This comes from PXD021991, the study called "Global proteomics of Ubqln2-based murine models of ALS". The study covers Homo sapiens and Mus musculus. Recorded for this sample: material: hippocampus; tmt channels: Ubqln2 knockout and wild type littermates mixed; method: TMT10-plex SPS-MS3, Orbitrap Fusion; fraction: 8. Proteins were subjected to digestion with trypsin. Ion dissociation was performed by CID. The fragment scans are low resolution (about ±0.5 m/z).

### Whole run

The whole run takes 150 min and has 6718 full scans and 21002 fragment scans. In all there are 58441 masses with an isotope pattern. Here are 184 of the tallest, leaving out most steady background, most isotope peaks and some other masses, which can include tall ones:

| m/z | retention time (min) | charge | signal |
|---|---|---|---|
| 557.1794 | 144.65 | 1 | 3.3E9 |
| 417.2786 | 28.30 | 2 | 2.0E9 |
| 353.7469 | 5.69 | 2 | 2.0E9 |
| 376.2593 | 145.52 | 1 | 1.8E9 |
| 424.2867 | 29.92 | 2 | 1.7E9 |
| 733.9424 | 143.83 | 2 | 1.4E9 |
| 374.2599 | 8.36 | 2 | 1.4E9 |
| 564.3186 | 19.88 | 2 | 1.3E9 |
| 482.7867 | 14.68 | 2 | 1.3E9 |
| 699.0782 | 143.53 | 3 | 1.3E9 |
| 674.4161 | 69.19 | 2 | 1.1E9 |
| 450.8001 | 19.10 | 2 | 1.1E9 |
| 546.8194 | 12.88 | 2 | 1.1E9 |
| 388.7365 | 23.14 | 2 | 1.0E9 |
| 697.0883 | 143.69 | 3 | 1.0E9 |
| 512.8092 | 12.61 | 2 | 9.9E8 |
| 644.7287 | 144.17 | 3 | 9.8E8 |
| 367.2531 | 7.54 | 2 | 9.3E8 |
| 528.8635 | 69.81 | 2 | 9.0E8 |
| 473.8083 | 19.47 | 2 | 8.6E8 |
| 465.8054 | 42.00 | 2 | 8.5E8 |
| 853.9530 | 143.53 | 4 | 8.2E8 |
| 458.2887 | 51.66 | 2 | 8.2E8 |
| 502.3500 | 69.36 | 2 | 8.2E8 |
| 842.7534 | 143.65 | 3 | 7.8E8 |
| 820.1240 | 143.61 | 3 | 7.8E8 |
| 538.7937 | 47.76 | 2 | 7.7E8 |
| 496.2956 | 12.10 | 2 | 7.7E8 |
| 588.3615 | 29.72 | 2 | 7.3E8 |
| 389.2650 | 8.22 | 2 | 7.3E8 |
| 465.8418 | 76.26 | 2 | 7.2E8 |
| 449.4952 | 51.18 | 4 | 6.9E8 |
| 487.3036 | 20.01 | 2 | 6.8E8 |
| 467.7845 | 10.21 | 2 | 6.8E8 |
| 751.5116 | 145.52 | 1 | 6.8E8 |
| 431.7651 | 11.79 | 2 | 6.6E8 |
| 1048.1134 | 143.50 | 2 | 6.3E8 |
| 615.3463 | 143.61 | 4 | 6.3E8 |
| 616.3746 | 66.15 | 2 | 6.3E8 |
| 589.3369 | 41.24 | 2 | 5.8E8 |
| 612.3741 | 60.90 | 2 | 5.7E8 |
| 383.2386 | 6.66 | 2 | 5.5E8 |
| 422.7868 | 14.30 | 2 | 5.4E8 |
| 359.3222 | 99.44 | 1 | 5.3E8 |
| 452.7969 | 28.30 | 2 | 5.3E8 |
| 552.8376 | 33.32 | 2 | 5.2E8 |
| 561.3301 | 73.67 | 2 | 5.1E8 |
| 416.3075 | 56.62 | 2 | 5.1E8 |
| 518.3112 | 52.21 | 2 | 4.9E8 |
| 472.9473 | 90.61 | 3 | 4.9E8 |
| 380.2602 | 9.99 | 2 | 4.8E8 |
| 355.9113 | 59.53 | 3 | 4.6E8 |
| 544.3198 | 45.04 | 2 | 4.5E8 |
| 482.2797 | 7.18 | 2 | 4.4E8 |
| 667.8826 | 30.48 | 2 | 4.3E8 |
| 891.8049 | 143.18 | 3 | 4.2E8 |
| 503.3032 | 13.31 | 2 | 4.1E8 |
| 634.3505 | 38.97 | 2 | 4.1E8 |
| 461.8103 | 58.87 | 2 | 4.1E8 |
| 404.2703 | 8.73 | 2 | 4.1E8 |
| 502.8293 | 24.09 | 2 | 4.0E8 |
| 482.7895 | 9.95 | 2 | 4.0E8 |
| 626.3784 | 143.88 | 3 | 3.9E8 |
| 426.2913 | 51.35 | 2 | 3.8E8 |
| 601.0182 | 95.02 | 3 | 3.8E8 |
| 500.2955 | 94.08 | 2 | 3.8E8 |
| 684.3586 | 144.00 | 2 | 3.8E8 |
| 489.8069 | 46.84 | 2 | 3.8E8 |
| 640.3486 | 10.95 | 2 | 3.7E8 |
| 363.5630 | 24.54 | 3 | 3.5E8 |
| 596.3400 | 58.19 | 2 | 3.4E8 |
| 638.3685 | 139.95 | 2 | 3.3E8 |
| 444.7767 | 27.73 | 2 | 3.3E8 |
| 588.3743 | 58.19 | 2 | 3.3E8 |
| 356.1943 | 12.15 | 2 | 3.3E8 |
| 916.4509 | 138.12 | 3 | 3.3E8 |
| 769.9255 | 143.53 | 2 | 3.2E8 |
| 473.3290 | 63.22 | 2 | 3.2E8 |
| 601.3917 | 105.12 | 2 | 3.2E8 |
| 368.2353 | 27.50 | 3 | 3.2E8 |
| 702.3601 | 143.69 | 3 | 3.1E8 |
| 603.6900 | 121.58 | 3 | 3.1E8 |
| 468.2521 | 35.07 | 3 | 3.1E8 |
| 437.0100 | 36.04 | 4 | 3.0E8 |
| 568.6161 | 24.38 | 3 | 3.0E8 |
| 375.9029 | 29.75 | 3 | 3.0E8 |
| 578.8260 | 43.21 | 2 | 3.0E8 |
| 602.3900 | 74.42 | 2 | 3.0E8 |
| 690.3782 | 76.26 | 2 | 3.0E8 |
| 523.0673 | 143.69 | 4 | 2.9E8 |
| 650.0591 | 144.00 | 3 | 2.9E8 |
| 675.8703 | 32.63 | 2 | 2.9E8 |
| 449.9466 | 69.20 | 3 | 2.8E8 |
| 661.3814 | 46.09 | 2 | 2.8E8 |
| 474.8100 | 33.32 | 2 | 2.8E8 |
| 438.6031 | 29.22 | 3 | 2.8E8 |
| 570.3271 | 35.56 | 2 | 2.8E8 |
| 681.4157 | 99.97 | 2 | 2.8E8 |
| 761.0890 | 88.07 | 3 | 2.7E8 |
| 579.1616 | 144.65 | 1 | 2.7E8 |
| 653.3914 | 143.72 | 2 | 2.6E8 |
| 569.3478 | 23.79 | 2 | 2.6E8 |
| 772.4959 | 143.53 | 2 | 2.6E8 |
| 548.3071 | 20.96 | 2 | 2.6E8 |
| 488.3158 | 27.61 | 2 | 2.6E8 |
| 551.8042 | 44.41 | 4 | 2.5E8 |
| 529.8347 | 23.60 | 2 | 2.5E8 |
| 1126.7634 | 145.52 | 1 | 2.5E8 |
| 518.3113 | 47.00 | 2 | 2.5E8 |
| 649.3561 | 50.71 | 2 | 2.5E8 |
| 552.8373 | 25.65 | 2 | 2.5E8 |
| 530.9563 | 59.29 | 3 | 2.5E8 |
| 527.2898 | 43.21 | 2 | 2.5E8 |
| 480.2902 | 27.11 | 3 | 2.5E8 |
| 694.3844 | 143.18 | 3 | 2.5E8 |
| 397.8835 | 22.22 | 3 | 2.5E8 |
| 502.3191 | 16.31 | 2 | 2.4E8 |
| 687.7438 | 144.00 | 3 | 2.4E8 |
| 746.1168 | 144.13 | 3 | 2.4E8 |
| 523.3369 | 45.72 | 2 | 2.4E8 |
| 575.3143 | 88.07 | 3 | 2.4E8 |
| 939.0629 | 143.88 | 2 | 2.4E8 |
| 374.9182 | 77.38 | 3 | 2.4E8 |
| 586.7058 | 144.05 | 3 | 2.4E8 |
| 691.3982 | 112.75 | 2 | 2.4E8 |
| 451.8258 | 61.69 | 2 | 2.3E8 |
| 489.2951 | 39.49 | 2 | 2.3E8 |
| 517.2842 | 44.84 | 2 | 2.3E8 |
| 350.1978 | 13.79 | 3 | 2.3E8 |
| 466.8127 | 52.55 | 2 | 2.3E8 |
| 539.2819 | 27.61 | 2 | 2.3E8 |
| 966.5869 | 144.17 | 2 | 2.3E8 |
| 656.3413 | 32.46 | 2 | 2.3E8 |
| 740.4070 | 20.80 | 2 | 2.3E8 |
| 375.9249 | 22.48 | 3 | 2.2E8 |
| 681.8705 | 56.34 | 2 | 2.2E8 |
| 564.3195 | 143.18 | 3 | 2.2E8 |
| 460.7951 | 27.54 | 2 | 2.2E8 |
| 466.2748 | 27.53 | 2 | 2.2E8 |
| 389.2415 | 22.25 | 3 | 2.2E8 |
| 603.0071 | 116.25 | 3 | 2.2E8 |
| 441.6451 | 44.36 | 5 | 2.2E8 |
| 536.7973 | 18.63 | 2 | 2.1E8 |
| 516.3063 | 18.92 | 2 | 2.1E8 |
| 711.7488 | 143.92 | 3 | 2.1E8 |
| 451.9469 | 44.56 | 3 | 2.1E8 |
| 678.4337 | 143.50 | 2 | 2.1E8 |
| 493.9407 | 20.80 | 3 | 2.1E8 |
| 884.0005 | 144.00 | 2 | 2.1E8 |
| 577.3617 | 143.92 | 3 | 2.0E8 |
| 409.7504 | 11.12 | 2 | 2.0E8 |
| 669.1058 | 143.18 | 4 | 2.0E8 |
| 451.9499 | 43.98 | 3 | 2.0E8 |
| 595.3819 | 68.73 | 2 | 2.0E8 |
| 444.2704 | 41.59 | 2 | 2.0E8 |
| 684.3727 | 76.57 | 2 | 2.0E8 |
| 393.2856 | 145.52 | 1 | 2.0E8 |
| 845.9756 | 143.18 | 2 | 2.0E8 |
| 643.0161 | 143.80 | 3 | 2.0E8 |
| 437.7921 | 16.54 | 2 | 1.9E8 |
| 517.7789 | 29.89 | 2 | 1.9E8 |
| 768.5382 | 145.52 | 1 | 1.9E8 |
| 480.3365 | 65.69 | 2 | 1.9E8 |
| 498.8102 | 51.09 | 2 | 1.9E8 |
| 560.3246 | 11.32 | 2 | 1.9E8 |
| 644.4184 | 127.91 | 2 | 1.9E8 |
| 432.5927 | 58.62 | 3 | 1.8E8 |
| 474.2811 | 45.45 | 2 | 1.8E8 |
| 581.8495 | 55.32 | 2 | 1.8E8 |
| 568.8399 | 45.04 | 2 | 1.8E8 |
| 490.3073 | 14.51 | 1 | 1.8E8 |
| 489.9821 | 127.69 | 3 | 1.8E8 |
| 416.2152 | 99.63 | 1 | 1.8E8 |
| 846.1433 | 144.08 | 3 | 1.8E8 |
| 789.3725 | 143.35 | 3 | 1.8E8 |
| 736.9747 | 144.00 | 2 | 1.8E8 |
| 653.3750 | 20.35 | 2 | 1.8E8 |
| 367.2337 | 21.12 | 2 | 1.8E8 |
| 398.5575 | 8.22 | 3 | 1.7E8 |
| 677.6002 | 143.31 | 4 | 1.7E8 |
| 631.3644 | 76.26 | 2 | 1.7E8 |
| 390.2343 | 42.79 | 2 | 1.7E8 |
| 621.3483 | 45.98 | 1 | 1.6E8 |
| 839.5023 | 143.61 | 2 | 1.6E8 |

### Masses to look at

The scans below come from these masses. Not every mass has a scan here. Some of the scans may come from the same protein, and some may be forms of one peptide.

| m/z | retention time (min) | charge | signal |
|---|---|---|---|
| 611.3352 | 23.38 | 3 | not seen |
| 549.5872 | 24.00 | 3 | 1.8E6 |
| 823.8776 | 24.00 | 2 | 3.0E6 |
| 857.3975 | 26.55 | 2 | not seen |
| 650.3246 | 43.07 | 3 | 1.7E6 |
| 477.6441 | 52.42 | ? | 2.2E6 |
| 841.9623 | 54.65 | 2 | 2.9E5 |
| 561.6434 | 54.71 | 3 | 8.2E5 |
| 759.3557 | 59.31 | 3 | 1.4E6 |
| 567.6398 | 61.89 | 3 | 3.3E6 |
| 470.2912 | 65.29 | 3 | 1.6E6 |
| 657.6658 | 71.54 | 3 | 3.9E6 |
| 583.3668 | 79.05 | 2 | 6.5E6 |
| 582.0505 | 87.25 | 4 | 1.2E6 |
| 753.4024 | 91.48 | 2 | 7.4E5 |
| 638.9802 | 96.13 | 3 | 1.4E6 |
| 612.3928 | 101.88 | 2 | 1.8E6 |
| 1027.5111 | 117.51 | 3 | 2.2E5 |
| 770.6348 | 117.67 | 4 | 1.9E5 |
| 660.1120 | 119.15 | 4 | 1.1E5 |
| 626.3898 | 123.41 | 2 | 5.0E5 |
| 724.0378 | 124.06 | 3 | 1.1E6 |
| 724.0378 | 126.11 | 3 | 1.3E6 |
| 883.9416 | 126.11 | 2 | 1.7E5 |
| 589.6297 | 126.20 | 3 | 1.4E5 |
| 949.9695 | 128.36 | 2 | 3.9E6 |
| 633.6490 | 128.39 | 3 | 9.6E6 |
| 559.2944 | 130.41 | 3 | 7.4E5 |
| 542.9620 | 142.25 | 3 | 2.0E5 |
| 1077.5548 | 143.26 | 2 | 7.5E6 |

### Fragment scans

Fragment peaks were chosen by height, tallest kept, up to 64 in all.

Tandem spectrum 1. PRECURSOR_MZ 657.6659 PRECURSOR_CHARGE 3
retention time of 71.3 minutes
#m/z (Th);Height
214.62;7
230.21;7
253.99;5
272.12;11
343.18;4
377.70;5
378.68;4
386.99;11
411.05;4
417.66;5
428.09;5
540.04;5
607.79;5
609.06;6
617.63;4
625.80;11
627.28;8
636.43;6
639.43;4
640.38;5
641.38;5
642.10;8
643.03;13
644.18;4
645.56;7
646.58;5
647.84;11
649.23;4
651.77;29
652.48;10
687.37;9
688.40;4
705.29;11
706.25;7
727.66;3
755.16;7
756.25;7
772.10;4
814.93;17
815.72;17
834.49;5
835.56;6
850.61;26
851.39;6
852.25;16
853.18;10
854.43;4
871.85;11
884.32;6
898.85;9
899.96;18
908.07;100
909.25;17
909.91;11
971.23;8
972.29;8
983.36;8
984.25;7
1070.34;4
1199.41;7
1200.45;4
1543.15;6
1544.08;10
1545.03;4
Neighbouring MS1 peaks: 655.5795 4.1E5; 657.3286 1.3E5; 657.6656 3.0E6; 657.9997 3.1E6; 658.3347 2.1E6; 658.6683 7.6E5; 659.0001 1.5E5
Annotation:
214.62: y3++
253.99: y2-H2O
272.12: y2
343.18: b1
386.99: y6++
428.09: y3
627.28: y5-NH3
651.77: precursor-H2O+++
687.37: b5-H2O
688.40: b5-H2O 13C
705.29: b5
727.66: y12++
814.93: y14++
834.49: b6-H2O
850.61: b13++
852.25: b6
853.18: b6 13C
884.32: y7-NH3
898.85: b14++
983.36: b7
1070.34: b8
1199.41: b9
1200.45: b9 13C
Best candidate: [TMT6plex]-LSSTSFMSEQSERPR
Assignment confidence: 0.99
Protein: Regulating synaptic membrane exocytosis protein 1 (Rims1, Q99NE5)

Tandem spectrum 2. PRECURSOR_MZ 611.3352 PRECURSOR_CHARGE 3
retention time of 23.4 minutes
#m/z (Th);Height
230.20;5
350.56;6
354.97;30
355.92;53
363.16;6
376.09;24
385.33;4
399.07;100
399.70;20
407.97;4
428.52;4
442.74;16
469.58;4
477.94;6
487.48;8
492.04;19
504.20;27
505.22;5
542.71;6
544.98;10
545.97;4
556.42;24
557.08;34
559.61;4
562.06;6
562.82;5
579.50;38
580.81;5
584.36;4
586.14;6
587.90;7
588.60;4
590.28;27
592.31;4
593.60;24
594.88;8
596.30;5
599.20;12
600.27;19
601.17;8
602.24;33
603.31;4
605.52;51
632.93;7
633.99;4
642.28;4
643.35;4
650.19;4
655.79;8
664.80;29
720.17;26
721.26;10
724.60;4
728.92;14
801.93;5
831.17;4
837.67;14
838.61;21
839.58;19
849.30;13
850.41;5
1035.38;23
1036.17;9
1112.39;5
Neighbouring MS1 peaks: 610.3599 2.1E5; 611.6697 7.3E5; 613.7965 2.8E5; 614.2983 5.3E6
Annotation:
376.09: y1
399.07: b5++
442.74: b6++
492.04: b7++
504.20: y2
505.22: y2 13C
557.08: b8++
600.27: b9++
602.24: y9-H2O++
605.52: precursor-H2O+++
664.80: b10++
720.17: y4
721.26: y4 13C
728.92: b11++
849.30: y5
850.41: y5 13C
1035.38: y7
1112.39: b8
Best candidate: [TMT6plex]-RPQAN[Deamidated]SVESEQK[TMT6plex]
Assignment confidence: 0.75
Alternative assignments: [TMT6plex]-RPQ[Deamidated]ANSVESEQK[TMT6plex], probability 0.20
Positional isomers that this scan does not fully resolve.
Protein: Serine/threonine-protein kinase MARK1 (Mark1, C9K101)

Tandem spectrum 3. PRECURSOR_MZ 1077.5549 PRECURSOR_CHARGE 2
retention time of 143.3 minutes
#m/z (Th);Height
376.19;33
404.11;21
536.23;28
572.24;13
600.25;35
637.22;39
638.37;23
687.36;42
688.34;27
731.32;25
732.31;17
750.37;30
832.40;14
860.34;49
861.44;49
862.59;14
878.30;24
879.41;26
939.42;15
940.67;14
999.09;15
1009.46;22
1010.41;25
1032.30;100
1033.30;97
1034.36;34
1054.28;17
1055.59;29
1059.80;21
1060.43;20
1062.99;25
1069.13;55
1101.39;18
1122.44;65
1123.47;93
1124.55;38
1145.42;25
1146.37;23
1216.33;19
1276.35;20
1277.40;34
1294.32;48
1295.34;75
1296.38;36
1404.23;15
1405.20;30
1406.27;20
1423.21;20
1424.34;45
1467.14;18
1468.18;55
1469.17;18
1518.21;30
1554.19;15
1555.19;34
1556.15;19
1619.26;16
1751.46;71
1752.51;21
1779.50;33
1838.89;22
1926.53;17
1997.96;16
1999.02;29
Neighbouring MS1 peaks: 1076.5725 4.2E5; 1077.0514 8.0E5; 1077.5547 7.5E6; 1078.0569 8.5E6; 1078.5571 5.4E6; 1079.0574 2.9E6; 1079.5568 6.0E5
Annotation:
376.19: y1 or a2
404.11: b2
536.23: y2
572.24: a4
600.25: b4
637.22: y3
731.32: b5
750.37: y4
832.40: a6
860.34: b6
878.30: y5
1009.46: y6
1032.30: b8
1122.44: y7
1145.42: b9
1276.35: b10
1294.32: y9
Best candidate: [TMT6plex]-SSPVMEGDLMQLTC[Carbamidomethyl]K[TMT6plex]
Assignment confidence: 0.99
Protein: Cell adhesion molecule 2 (Cadm2, Q8BLQ9)

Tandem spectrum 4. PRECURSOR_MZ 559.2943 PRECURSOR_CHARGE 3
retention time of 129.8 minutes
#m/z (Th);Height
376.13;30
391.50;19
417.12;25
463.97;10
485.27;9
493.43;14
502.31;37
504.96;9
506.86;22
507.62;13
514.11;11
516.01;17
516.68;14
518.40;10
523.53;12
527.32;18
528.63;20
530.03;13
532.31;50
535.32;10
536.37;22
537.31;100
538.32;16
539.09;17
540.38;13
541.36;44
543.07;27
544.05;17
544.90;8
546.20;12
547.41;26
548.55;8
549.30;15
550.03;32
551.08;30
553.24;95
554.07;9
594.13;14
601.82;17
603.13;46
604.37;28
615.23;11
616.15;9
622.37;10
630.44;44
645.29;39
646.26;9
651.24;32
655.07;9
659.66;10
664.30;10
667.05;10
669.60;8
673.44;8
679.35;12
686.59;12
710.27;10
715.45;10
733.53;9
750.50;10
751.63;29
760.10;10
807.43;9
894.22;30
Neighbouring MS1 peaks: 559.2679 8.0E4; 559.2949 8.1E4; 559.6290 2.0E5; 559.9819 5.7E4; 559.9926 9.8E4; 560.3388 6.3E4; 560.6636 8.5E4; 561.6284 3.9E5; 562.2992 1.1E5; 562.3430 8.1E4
Annotation:
417.12: y3
463.97: y8++
532.31: y4
537.31: y9++
553.24: precursor-H2O+++
601.82: y10++
603.13: b3
630.44: b9++
645.29: y5
646.26: y5 13C
807.43: b5
894.22: b6
Best candidate: [TMT6plex]-MLEFGSHLDLER
Assignment confidence: 0.99
Protein: Inward rectifier potassium channel 4 (Kcnj4, P52189)

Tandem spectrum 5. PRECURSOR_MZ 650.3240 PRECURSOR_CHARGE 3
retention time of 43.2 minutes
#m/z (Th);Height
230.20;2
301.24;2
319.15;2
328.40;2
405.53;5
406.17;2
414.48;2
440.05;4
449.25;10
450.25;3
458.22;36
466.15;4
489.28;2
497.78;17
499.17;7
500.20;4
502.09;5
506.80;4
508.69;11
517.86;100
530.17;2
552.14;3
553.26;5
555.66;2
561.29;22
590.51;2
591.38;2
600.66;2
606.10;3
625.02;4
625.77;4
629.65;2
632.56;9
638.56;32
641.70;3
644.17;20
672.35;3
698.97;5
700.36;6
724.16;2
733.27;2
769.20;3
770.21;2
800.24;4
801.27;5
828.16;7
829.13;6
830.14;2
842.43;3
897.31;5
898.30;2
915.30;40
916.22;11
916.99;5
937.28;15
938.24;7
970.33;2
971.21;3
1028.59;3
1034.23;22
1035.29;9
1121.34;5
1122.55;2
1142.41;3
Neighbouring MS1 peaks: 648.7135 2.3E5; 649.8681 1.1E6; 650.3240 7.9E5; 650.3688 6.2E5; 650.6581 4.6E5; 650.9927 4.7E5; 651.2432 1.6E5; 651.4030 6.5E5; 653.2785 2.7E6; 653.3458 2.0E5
Annotation:
458.22: b7++
466.15: y4
497.78: b8-H2O++
502.09: b3
506.80: b8++
508.69: y10-H2O++
517.86: y10++
553.26: y5
561.29: y11++
644.17: precursor-H2O+++
700.36: b5
769.20: y7
897.31: b7-H2O
915.30: b7
916.22: b7 13C
937.28: y9
938.24: y9 13C
1034.23: y10
1035.29: y10 13C
1121.34: y11
Best candidate: [TMT6plex]-QGSPTQSPPADTSFGSR
Assignment confidence: 0.99
Protein: Regulating synaptic membrane exocytosis protein 1 (Rims1, Q99NE5)

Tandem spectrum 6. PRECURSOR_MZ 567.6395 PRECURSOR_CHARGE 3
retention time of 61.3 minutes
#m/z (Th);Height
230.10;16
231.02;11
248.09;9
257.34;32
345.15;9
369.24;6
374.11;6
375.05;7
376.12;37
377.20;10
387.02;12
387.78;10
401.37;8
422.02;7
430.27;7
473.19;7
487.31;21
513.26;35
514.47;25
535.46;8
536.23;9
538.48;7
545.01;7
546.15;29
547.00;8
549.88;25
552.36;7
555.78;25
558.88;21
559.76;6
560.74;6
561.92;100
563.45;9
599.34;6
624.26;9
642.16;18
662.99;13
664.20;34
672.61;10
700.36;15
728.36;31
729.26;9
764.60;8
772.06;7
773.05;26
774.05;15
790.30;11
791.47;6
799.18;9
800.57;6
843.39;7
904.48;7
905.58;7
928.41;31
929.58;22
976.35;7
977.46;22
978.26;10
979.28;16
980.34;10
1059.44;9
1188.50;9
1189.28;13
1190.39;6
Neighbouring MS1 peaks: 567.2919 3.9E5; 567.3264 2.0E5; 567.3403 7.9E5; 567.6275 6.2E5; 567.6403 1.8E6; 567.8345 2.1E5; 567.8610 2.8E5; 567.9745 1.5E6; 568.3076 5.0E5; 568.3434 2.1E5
Annotation:
257.34: y2++
376.12: y1
377.20: y1 13C
387.02: y4++
487.31: y6++
513.26: y2
561.92: precursor-H2O+++
599.34: b3
624.26: y3-H2O
642.16: y3
672.61: y9++
700.36: a4
728.36: b4
729.26: b4 13C
799.18: b5
928.41: b6
929.58: b6 13C
1059.44: b7
1188.50: b8
Best candidate: [TMT6plex]-QQLEAEMEHK[TMT6plex]
Assignment confidence: 0.99
Protein: Calmodulin-regulated spectrin-associated protein 2 (Camsap2, Q8C1B1)

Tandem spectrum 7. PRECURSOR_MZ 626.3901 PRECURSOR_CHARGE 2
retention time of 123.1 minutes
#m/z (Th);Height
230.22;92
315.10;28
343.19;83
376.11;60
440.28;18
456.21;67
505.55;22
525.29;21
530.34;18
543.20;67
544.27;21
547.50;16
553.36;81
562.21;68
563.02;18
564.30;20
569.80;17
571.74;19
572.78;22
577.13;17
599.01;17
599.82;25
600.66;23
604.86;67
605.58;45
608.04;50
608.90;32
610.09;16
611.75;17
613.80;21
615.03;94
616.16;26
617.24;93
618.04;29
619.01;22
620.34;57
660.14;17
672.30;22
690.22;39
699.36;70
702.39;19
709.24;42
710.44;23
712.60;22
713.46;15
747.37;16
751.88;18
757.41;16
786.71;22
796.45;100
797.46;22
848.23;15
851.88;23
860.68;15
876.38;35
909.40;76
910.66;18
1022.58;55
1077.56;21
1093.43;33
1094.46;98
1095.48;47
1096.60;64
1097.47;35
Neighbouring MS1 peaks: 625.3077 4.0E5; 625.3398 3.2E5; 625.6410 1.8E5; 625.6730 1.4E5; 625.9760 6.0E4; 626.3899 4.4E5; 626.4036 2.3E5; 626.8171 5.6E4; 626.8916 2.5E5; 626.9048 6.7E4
Annotation:
315.10: a1
343.19: b1
376.11: y1
456.21: b2
525.29: b3-H2O
543.20: b3
544.27: b3 13C
562.21: y3
563.02: y3 13C
617.24: precursor-H2O++
672.30: b4-H2O
690.22: b4
709.24: y4
710.44: y4 13C
747.37: b5
796.45: y5
797.46: y5 13C
876.38: b6
909.40: y6
Best candidate: [TMT6plex]-LLSFGEK[TMT6plex]
Assignment confidence: 0.99
Protein: ATPase PAAT (Paat, Q9D2Q3)

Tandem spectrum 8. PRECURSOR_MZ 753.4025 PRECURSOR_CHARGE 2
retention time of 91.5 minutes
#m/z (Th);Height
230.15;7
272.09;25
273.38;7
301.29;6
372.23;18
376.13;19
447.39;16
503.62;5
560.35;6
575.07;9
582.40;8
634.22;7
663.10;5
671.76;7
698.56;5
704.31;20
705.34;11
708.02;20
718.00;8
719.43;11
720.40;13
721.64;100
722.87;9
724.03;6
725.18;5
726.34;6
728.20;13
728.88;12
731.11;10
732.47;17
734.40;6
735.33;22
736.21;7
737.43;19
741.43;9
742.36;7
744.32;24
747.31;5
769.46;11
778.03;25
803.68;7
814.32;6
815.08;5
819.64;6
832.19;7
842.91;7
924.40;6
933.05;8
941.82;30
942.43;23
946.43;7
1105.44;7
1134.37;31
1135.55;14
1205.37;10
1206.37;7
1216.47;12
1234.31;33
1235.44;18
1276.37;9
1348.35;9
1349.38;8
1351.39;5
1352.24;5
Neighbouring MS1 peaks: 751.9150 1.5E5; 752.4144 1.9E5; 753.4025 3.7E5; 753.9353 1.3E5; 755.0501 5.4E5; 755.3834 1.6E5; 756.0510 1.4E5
Annotation:
272.09: y2
372.23: b2
582.40: b4
924.40: y7
1105.44: b8
1134.37: y9
1135.55: y9 13C
1205.37: y10
1206.37: y10 13C
1216.47: b9-H2O
1234.31: b9
1235.44: b9 13C
Best candidate: [TMT6plex]-AAPLYC[Carbamidomethyl]LSEPR
Assignment confidence: 0.95
Protein: Junctional cadherin 5-associated protein (Jcad, Q5DTX6)

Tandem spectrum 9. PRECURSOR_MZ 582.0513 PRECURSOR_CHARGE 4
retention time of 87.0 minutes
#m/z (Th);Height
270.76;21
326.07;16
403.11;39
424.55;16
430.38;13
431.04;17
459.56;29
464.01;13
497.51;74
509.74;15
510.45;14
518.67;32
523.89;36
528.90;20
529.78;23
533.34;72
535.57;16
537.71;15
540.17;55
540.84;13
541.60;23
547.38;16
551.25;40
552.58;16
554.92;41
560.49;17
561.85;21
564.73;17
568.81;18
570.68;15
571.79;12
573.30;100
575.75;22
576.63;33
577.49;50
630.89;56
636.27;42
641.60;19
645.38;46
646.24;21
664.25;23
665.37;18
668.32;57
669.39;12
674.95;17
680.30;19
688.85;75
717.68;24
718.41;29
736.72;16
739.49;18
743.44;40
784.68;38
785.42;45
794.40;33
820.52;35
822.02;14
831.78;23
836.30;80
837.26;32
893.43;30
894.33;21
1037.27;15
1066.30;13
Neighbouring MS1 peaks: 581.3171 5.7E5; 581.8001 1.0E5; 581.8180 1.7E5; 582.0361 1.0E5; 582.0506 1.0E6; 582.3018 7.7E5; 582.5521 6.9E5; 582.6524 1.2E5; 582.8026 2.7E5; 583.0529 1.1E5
Annotation:
270.76: y4++
403.11: y3
497.51: y13+++
533.34: y9++
540.17: y4
551.25: b3
576.63: y10++
577.49: precursor-H2O++++
630.89: b10++
645.38: y11++
664.25: b4
668.32: y5
669.39: y5 13C
688.85: y12++
743.44: b12++
820.52: b14-H2O++
831.78: y15++
836.30: b6
837.26: b6 13C
893.43: b15++
Best candidate: [TMT6plex]-SFSLGDLSHSPQTAQHVER
Assignment confidence: 0.99
Protein: Coiled-coil domain-containing protein 177 (Ccdc177, Q3UHB8)

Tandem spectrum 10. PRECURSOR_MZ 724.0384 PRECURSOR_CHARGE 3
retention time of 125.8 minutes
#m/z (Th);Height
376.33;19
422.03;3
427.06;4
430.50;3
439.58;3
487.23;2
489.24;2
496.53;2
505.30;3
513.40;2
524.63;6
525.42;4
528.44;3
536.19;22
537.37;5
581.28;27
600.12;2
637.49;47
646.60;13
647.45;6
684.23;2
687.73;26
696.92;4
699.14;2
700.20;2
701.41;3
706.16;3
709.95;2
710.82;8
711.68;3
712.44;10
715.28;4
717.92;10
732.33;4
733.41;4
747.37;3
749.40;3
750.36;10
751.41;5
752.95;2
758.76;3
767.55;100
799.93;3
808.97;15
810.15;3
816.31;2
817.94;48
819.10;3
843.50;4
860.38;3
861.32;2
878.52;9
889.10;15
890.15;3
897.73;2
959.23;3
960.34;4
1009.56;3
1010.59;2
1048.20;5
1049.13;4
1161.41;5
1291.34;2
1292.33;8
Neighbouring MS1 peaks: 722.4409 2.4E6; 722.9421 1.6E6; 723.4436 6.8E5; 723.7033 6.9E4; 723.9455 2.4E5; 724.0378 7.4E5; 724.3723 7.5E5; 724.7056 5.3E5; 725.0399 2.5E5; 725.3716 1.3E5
Compared with scan 3, the neutral mass is about 16.00 Da heavier. Shared peaks include scan 3's b4, y2, y3, y4, y5 and y6. Shifted by that mass: that scan's b5 to 747.37, b9 to 1161.41, b10 to 1292.33.
Annotation:
376.33: y1
524.63: b8++
536.19: y2
537.37: y2 13C
581.28: b9++
600.12: b4
637.49: y3
646.60: b10++
710.82: b11++
712.44: y10++
717.92: precursor-H2O+++
732.33: y4-H2O
747.37: b5
750.36: y4
751.41: y4 13C
767.55: b12++
808.97: b13-H2O++
817.94: b13++
860.38: y5-H2O
878.52: y5
889.10: b14-H2O++
1009.56: y6
1010.59: y6 13C
1161.41: b9
1292.33: b10
Best candidate: [TMT6plex]-SSPVM[Oxidation]EGDLMQLTC[Carbamidomethyl]K[TMT6plex]
Assignment confidence: 0.98
Protein: Cell adhesion molecule 2 (Cadm2, Q8BLQ9)

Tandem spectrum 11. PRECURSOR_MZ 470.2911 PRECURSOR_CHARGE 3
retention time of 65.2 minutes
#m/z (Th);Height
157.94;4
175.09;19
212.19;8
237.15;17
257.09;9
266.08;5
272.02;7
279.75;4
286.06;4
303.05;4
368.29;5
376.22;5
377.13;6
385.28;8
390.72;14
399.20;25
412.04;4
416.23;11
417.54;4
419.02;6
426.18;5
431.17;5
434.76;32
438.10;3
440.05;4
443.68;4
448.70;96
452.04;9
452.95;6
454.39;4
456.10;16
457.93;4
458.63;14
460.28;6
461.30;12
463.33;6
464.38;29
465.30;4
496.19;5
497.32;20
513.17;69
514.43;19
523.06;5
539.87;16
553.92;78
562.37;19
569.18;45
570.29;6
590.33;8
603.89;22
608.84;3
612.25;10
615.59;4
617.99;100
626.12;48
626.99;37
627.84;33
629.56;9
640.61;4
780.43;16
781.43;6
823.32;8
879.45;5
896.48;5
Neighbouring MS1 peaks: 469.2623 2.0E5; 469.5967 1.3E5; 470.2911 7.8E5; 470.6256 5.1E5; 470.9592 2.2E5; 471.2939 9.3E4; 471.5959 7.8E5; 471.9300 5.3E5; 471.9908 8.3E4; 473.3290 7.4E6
Annotation:
175.09: y1
237.15: b2++
257.09: y4++
286.06: y2-NH3
303.05: y2
390.72: b5-NH3++ or b5-H2O++
399.20: b5++ or y3-NH3
416.23: y3
448.70: b6++
456.10: b2-NH3
464.38: precursor-H2O+++
496.19: y4-NH3
497.32: b7++
513.17: y4
553.92: b8++
612.25: y5
617.99: b9++
823.32: y7
896.48: b6
Best candidate: [TMT6plex]-SRLPNVPLQR
Assignment confidence: 0.99
Protein: Regulating synaptic membrane exocytosis protein 1 (Rims1, Q99NE5)

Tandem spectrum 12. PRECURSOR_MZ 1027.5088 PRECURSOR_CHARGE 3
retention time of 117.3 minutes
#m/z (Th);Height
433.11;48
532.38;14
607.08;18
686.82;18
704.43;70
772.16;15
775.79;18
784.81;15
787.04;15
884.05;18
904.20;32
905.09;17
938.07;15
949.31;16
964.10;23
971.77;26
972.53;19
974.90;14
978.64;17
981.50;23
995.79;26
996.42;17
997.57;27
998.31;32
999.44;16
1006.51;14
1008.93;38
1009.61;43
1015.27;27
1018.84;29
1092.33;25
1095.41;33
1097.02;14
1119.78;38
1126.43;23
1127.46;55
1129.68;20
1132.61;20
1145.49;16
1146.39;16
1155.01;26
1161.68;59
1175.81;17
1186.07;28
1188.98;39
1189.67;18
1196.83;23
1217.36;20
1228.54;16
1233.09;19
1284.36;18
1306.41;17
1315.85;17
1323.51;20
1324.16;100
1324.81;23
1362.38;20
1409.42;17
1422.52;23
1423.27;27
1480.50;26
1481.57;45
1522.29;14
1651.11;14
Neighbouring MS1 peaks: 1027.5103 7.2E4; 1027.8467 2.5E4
Annotation:
433.11: y2
532.38: y3
704.43: y5
904.20: y7
905.09: y7 13C
997.57: b7
1126.43: b8
1155.01: y20++
1188.98: b20++
1217.36: b21++
1324.16: b23++
Best candidate: [TMT6plex]-QPANMILETGQESETTSEEAGDVGK[TMT6plex] selected as M+1
Assignment confidence: 0.50
Alternative assignments: [TMT6plex]-QPAN[Deamidated]MILETGQESETTSEEAGDVGK[TMT6plex], probability 0.20; [TMT6plex]-Q[Deamidated]PANMILETGQESETTSEEAGDVGK[TMT6plex], probability 0.10
Protein: Transport and Golgi organization protein 1 homolog (Mia3, Q8BI84), if the peptide is right

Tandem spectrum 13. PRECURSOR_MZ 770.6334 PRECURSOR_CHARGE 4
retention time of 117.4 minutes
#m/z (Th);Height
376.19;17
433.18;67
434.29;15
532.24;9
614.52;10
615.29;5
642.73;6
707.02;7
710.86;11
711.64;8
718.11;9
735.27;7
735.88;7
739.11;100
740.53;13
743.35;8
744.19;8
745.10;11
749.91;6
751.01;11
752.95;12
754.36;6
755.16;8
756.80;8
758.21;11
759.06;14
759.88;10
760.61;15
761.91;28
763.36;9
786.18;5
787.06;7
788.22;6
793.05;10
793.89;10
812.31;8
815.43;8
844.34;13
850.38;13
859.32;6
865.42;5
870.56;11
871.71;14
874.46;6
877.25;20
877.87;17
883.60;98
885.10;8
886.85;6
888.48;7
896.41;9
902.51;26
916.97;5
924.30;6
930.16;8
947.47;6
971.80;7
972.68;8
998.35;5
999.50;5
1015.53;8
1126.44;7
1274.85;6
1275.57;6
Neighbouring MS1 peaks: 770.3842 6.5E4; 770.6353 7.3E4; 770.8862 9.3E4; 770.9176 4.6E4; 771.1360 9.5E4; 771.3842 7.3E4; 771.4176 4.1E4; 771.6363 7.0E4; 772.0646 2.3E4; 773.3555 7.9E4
Annotation:
376.19: y1
433.18: y2
434.29: y2 13C
532.24: y3
614.52: b9++
754.36: b5-NH3
870.56: b14-H2O++
930.16: b15++
1126.44: b8
1274.85: b22++
Best candidate: [TMT6plex]-QPANMILETGQESETTSEEAGDVGK[TMT6plex]
Assignment confidence: 0.60
Protein: Transport and Golgi organization protein 1 homolog (Mia3, Q8BI84), if the peptide is right

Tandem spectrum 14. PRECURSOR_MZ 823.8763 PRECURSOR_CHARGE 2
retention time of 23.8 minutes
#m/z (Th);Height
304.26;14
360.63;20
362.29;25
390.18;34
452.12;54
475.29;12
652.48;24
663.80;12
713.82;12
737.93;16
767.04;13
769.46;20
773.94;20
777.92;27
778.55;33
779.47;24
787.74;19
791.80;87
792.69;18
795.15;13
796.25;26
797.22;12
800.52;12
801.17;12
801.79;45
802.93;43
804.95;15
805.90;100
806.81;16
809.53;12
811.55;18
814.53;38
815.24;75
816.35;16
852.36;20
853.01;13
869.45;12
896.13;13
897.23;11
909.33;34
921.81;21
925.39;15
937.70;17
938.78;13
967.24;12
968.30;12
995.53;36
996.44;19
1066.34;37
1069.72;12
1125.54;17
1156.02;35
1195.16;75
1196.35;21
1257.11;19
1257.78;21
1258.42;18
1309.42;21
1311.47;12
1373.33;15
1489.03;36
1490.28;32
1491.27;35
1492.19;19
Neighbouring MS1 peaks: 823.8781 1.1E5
Annotation:
362.29: a1
390.18: b1
452.12: y3
795.15: b5
815.24: precursor-H2O++
852.36: y7
896.13: b6
909.33: y8
995.53: b7
996.44: b7 13C
1066.34: b8
1309.42: b10
Best candidate: [TMT6plex]-C[Carbamidomethyl]TSC[Carbamidomethyl]GTVAENYR
Assignment confidence: 0.99
Protein: NAD-dependent protein deacylase sirtuin-5, mitochondrial (Sirt5, Q8K2C6)

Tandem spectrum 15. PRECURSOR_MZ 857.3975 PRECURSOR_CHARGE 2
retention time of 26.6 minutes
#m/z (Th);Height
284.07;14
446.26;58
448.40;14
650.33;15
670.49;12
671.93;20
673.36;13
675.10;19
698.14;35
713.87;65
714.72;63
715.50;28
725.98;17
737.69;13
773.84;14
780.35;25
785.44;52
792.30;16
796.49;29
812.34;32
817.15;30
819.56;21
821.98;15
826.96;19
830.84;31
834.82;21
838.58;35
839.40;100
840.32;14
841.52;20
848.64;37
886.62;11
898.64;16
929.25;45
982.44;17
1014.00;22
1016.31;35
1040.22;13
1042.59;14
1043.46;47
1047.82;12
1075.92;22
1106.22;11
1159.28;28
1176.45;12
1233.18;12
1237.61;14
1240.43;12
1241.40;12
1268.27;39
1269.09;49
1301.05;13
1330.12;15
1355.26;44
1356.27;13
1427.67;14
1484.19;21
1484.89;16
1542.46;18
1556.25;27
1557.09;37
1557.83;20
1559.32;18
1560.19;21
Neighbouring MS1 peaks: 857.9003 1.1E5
Annotation:
446.26: y4
698.14: b5
785.44: b6
848.64: precursor-H2O++
929.25: y8
1016.31: y9
1159.28: y10-NH3
1176.45: y10
1233.18: y11
1240.43: a10
1268.27: b10
1355.26: b11
1356.27: b11 13C
1427.67: y13
Best candidate: [TMT6plex]-GPPGC[Carbamidomethyl]SPC[Carbamidomethyl]PESPSR
Assignment confidence: 0.99
Protein: Protein LRATD1 (Lratd1, Q9D650)

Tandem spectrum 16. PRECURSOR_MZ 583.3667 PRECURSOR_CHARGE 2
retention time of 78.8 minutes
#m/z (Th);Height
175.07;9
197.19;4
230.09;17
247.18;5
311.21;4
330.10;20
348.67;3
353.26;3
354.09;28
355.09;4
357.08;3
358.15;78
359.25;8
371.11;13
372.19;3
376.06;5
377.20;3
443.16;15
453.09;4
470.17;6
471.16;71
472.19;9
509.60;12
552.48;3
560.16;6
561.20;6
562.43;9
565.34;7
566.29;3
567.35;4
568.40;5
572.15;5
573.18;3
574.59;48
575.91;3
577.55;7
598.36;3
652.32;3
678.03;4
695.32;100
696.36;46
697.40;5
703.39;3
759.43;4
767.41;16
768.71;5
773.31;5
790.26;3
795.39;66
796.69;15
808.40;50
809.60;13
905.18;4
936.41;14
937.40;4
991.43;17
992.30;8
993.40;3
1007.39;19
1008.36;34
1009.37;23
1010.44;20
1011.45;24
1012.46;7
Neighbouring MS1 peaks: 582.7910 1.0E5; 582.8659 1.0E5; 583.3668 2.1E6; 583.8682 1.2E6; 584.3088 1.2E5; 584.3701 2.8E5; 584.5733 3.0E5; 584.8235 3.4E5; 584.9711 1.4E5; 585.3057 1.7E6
Annotation:
175.07: y1
330.10: a1
354.09: y3-NH3
355.09: y3-NH3 13C
358.15: b1
359.25: b1 13C
371.11: y3
372.19: y3 13C
443.16: a2
470.17: y4
471.16: b2
472.19: b2 13C
568.40: b3
574.59: precursor-H2O++
598.36: y5
695.32: y6
767.41: a5
795.39: b5
808.40: y7
809.60: y7 13C
991.43: b7
992.30: b7 13C
Best candidate: [TMT6plex]-QLPQVPVR
Assignment confidence: 0.99
Protein: Regulating synaptic membrane exocytosis protein 1 (Rims1, Q99NE5)

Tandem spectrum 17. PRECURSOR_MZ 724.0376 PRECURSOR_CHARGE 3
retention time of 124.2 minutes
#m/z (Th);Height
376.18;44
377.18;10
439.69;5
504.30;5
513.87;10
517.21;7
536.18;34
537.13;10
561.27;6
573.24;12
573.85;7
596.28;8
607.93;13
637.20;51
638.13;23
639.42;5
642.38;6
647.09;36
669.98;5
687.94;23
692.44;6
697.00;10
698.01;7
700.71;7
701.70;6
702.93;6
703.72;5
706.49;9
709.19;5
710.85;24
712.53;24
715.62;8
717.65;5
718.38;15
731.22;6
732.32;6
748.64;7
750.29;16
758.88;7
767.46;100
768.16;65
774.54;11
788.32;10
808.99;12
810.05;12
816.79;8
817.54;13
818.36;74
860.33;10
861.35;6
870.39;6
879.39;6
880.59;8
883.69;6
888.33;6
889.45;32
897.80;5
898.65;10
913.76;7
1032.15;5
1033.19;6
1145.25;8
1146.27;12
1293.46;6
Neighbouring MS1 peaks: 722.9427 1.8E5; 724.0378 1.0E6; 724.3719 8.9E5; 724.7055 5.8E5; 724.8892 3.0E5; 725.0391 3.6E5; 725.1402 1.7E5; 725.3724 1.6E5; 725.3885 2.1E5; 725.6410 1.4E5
The same precursor as scan 10, but 2 min earlier. A modification may sit on another residue here, which would move the fragments between the two sites. The peaks in common include that scan's b10++, b11++, b12++, b13++, y1, y2, y3 and y4.
Annotation:
376.18: y1
377.18: y1 13C
439.69: y5++
536.18: y2
537.13: y2 13C
573.24: b9++
637.20: y3
638.13: y3 13C
647.09: b10++
710.85: b11++
731.22: b5
732.32: y4-H2O
750.29: y4
767.46: b12++
808.99: b13-H2O++
818.36: b13++
860.33: b6
897.80: b14++
Best candidate: [TMT6plex]-SSPVMEGDLM[Oxidation]QLTC[Carbamidomethyl]K[TMT6plex]
Assignment confidence: 0.95
Protein: Cell adhesion molecule 2 (Cadm2, Q8BLQ9)

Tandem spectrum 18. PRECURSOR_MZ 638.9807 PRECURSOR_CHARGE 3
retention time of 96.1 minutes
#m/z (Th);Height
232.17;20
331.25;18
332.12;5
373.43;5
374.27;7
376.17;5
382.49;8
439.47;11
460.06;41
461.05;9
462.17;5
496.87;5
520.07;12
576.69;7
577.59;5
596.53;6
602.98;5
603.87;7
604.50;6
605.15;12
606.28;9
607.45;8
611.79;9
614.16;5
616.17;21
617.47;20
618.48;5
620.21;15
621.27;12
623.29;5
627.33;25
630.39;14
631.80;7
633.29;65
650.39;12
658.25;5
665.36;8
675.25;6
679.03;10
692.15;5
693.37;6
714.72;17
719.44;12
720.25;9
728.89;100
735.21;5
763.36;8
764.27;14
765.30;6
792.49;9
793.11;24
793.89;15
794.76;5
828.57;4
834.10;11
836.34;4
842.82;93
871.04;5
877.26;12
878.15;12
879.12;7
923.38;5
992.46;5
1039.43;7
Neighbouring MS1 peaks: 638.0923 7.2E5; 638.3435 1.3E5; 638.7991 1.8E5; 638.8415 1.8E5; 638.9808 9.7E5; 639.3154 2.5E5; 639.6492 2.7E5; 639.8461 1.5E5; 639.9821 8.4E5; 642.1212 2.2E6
Annotation:
232.17: y2
331.25: y3
382.49: y7++ or b5++
460.06: y4
461.05: y4 13C
496.87: b7++
520.07: y9++
611.79: y11++
616.17: y6
633.29: precursor-H2O+++
650.39: b9++
675.25: b4-H2O
679.03: b10++
693.37: b4
719.44: y13++ or b11-H2O++
763.36: y7
764.27: b5
765.30: b5 13C
793.11: b12++
842.82: b13++
877.26: b6
923.38: y8
992.46: b7
Best candidate: [TMT6plex]-FTQSALDC[Carbamidomethyl]M[Oxidation]GVEVGR
Assignment confidence: 0.99
Protein: Dynactin subunit 1 (Dctn1, O08788)

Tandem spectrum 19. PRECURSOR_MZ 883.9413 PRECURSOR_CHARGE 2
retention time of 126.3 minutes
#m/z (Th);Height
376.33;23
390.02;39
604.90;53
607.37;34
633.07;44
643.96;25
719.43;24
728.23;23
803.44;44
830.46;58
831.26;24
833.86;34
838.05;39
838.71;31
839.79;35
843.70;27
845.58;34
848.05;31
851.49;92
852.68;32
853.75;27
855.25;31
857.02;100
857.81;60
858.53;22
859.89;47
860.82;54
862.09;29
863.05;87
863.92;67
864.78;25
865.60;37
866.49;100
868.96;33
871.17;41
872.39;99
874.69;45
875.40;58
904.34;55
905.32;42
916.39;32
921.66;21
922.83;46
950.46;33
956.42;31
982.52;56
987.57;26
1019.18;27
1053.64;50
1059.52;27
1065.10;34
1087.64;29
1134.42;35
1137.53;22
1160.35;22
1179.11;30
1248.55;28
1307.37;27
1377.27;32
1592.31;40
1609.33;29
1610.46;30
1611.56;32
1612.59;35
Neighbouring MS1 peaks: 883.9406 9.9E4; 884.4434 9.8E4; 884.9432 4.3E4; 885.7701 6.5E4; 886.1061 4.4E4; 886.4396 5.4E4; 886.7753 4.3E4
Annotation:
390.02: b1
607.37: y5
633.07: b3
863.05: b5
874.69: precursor-H2O++
904.34: y8
1134.42: y10
1160.35: b8
1307.37: b9
1377.27: y12
Best candidate: [TMT6plex]-C[Carbamidomethyl]GWTESPLFVGER
Assignment confidence: 0.99
Protein: Junctional cadherin 5-associated protein (Jcad, Q5DTX6)

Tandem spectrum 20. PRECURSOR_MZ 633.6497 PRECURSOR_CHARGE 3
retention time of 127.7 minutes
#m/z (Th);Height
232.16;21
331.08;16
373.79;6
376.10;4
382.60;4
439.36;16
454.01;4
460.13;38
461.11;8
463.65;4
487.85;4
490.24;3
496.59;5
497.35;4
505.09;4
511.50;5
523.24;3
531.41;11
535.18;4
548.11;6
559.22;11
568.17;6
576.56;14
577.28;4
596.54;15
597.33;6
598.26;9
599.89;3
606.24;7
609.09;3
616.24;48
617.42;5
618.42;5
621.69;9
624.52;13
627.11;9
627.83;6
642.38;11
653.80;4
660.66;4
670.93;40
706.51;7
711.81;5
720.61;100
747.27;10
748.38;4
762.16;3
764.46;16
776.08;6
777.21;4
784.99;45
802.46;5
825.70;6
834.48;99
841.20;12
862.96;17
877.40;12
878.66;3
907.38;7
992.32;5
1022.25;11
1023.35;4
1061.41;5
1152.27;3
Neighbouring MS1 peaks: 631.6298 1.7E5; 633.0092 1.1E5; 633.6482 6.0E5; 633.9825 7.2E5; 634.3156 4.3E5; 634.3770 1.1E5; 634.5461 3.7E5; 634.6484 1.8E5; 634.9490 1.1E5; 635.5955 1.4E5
Compared with scan 18, the neutral mass is about 15.99 Da lighter. Shared peaks include that scan's b5, b6, b7, y2, y3, y4 and y6. Moved by the same mass, divided by the ion's charge: scan 18's b9++ to 642.38, b10++ to 670.93, b12++ to 784.99, b13++ to 834.48, y7 to 747.27.
Annotation:
232.16: y2
331.08: y3
439.36: b6++
460.13: y4
461.11: y4 13C
559.22: y5
576.56: b8++
598.26: y6-H2O
606.24: b3
616.24: y6
617.42: y6 13C
642.38: b9++
670.93: b10++
720.61: b11++
747.27: y7
748.38: y7 13C
764.46: b5
784.99: b12++
834.48: b13++
862.96: b14++
877.40: b6
907.38: y8
992.32: b7
1022.25: y9
1023.35: y9 13C
Best candidate: [TMT6plex]-FTQSALDC[Carbamidomethyl]MGVEVGR
Assignment confidence: 0.99
Protein: Dynactin subunit 1 (Dctn1, O08788)

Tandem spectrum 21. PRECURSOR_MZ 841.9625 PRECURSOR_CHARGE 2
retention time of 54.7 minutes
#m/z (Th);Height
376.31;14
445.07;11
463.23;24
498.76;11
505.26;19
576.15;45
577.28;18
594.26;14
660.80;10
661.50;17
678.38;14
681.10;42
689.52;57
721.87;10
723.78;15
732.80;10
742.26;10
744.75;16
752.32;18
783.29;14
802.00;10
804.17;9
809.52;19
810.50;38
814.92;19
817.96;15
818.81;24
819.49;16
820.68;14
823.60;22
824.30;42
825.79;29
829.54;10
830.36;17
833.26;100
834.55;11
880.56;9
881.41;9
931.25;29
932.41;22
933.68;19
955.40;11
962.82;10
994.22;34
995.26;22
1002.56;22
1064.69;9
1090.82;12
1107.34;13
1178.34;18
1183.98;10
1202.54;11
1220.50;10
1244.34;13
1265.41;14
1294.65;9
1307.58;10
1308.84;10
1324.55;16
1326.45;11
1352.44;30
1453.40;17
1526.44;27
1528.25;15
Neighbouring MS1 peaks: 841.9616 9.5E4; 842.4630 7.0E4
Annotation:
376.31: y1
445.07: y2-H2O
463.23: y2
505.26: b3
576.15: b4
577.28: b4 13C
594.26: y3
681.10: y4
689.52: b5
752.32: y5
833.26: precursor-H2O++
880.56: y6
931.25: b7
932.41: b7 13C
994.22: y7
995.26: y7 13C
1002.56: b8
1107.34: y8
1178.34: y9
1202.54: b10-H2O
1220.50: b10
1265.41: y10
1307.58: b11
1352.44: y11
Best candidate: [TMT6plex]-TSSAINQASMSK[TMT6plex]
Assignment confidence: 0.99
Protein: Junctional cadherin 5-associated protein (Jcad, Q5DTX6)

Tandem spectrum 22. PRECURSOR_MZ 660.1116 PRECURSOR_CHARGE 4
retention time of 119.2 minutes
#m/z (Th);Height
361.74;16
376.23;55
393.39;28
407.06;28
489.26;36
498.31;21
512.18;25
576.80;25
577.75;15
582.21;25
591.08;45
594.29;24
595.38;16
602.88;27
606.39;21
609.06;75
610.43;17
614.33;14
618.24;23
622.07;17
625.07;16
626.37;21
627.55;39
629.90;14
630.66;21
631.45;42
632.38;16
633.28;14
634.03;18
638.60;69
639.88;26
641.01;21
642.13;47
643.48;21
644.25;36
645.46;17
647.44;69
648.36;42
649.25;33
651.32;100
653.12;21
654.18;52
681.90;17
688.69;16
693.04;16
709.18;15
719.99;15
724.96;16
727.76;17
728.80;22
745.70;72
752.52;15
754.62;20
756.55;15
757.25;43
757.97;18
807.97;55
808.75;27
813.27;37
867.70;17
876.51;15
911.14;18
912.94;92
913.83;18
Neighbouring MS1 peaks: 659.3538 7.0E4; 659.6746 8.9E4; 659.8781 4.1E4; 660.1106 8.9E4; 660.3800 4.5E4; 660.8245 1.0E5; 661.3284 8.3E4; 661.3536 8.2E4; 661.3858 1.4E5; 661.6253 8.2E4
Annotation:
376.23: y1
489.26: y2
512.18: b7++
582.21: b3
609.06: y14+++
647.44: y9++
728.80: y10++ or y17+++
757.25: y11++
807.97: y12++
813.27: b5
867.70: y5
912.94: y14++
Best candidate: [TMT6plex]-SHQAC[Carbamidomethyl]PITGYPTEVQHLIK[TMT6plex]
Assignment confidence: 0.99
Protein: Peroxisome assembly protein 12 (Pex12, Q8VC48)

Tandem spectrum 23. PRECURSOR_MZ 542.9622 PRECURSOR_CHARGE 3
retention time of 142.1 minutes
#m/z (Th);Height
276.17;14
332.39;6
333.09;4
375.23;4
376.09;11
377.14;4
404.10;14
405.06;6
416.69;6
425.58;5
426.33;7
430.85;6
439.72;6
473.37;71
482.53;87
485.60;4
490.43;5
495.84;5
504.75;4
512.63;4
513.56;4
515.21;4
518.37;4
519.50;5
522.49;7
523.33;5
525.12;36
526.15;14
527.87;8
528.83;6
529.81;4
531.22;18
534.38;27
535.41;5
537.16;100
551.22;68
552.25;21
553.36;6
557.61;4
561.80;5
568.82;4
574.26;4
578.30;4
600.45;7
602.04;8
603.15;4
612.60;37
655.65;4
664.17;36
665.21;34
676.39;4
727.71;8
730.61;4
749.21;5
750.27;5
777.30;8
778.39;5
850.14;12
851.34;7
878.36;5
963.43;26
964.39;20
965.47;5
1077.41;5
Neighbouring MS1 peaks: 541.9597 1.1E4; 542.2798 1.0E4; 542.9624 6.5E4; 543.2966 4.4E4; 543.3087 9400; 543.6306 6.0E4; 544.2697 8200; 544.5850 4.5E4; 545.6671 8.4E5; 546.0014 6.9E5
Annotation:
276.17: y2 or y4++
404.10: y3
439.72: y7++
473.37: b6-H2O++
482.53: b6++
537.16: precursor-H2O+++
551.22: y4
552.25: y4 13C
574.26: a3
602.04: b3
603.15: b3 13C
612.60: b8++
664.17: y5
749.21: b4
777.30: y6
778.39: y6 13C
850.14: b5
878.36: y7
963.43: b6
964.39: b6 13C
Best candidate: [TMT6plex]-EQDFTLIFQTR
Assignment confidence: 0.99
Protein: Ubiquitin carboxyl-terminal hydrolase 19 (Usp19, Q3UJD6)

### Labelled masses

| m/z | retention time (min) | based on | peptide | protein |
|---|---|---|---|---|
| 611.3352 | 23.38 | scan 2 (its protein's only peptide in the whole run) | [TMT6plex]-RPQAN[Deamidated]SVESEQK[TMT6plex] (site uncertain) | Mark1 (rests on one peptide) |
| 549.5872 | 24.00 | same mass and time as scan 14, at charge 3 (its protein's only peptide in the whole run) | [TMT6plex]-C[Carbamidomethyl]TSC[Carbamidomethyl]GTVAENYR | Sirt5 (rests on one peptide) |
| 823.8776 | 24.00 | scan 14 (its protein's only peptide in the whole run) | [TMT6plex]-C[Carbamidomethyl]TSC[Carbamidomethyl]GTVAENYR | Sirt5 (rests on one peptide) |
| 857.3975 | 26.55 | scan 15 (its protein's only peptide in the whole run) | [TMT6plex]-GPPGC[Carbamidomethyl]SPC[Carbamidomethyl]PESPSR | Lratd1 (rests on one peptide) |
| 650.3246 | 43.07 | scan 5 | [TMT6plex]-QGSPTQSPPADTSFGSR | Rims1 |
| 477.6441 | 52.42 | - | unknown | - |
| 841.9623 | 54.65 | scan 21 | [TMT6plex]-TSSAINQASMSK[TMT6plex] | Jcad |
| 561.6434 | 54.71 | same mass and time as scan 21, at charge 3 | [TMT6plex]-TSSAINQASMSK[TMT6plex] | Jcad |
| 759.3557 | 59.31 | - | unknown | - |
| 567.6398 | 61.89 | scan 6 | [TMT6plex]-QQLEAEMEHK[TMT6plex] | Camsap2 |
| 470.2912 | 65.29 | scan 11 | [TMT6plex]-SRLPNVPLQR | Rims1 |
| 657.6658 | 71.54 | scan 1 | [TMT6plex]-LSSTSFMSEQSERPR | Rims1 |
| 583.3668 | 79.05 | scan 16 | [TMT6plex]-QLPQVPVR | Rims1 |
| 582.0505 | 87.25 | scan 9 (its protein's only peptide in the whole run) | [TMT6plex]-SFSLGDLSHSPQTAQHVER | Ccdc177 (rests on one peptide) |
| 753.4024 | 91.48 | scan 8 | [TMT6plex]-AAPLYC[Carbamidomethyl]LSEPR | Jcad |
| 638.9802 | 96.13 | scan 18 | [TMT6plex]-FTQSALDC[Carbamidomethyl]M[Oxidation]GVEVGR | Dctn1 |
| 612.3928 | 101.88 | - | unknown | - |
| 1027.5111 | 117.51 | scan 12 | [TMT6plex]-QPANMILETGQESETTSEEAGDVGK[TMT6plex] selected as M+1 (only a guess) | Mia3, if the peptide is right |
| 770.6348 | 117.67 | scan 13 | [TMT6plex]-QPANMILETGQESETTSEEAGDVGK[TMT6plex] (uncertain) | Mia3, if the peptide is right |
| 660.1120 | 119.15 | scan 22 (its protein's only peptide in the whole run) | [TMT6plex]-SHQAC[Carbamidomethyl]PITGYPTEVQHLIK[TMT6plex] | Pex12 (rests on one peptide) |
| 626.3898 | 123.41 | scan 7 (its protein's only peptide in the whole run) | [TMT6plex]-LLSFGEK[TMT6plex] | Paat (rests on one peptide) |
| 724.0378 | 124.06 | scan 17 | [TMT6plex]-SSPVMEGDLM[Oxidation]QLTC[Carbamidomethyl]K[TMT6plex] | Cadm2 |
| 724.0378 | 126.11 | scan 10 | [TMT6plex]-SSPVM[Oxidation]EGDLMQLTC[Carbamidomethyl]K[TMT6plex] | Cadm2 |
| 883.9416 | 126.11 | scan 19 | [TMT6plex]-C[Carbamidomethyl]GWTESPLFVGER | Jcad |
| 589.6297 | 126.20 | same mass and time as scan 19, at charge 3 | [TMT6plex]-C[Carbamidomethyl]GWTESPLFVGER | Jcad |
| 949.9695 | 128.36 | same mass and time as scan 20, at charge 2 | [TMT6plex]-FTQSALDC[Carbamidomethyl]MGVEVGR | Dctn1 |
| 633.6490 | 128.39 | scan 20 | [TMT6plex]-FTQSALDC[Carbamidomethyl]MGVEVGR | Dctn1 |
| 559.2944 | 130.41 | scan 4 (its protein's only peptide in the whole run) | [TMT6plex]-MLEFGSHLDLER | Kcnj4 (rests on one peptide) |
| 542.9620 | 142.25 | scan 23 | [TMT6plex]-EQDFTLIFQTR | Usp19 |
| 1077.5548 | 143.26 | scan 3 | [TMT6plex]-SSPVMEGDLMQLTC[Carbamidomethyl]K[TMT6plex] | Cadm2 |

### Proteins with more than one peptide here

- Scans 1, 5, 11 and 16: 4 peptides of Regulating synaptic membrane exocytosis protein 1 (Rims1, Q99NE5). These scans cover residues 802-811, 1021-1037, 1041-1048 and 1130-1144 of its 1463 residues.
- Scans 8, 19 and 21: 3 peptides of Junctional cadherin 5-associated protein (Jcad, Q5DTX6). These scans cover residues 766-777, 968-978 and 1133-1145 of its 1320 residues.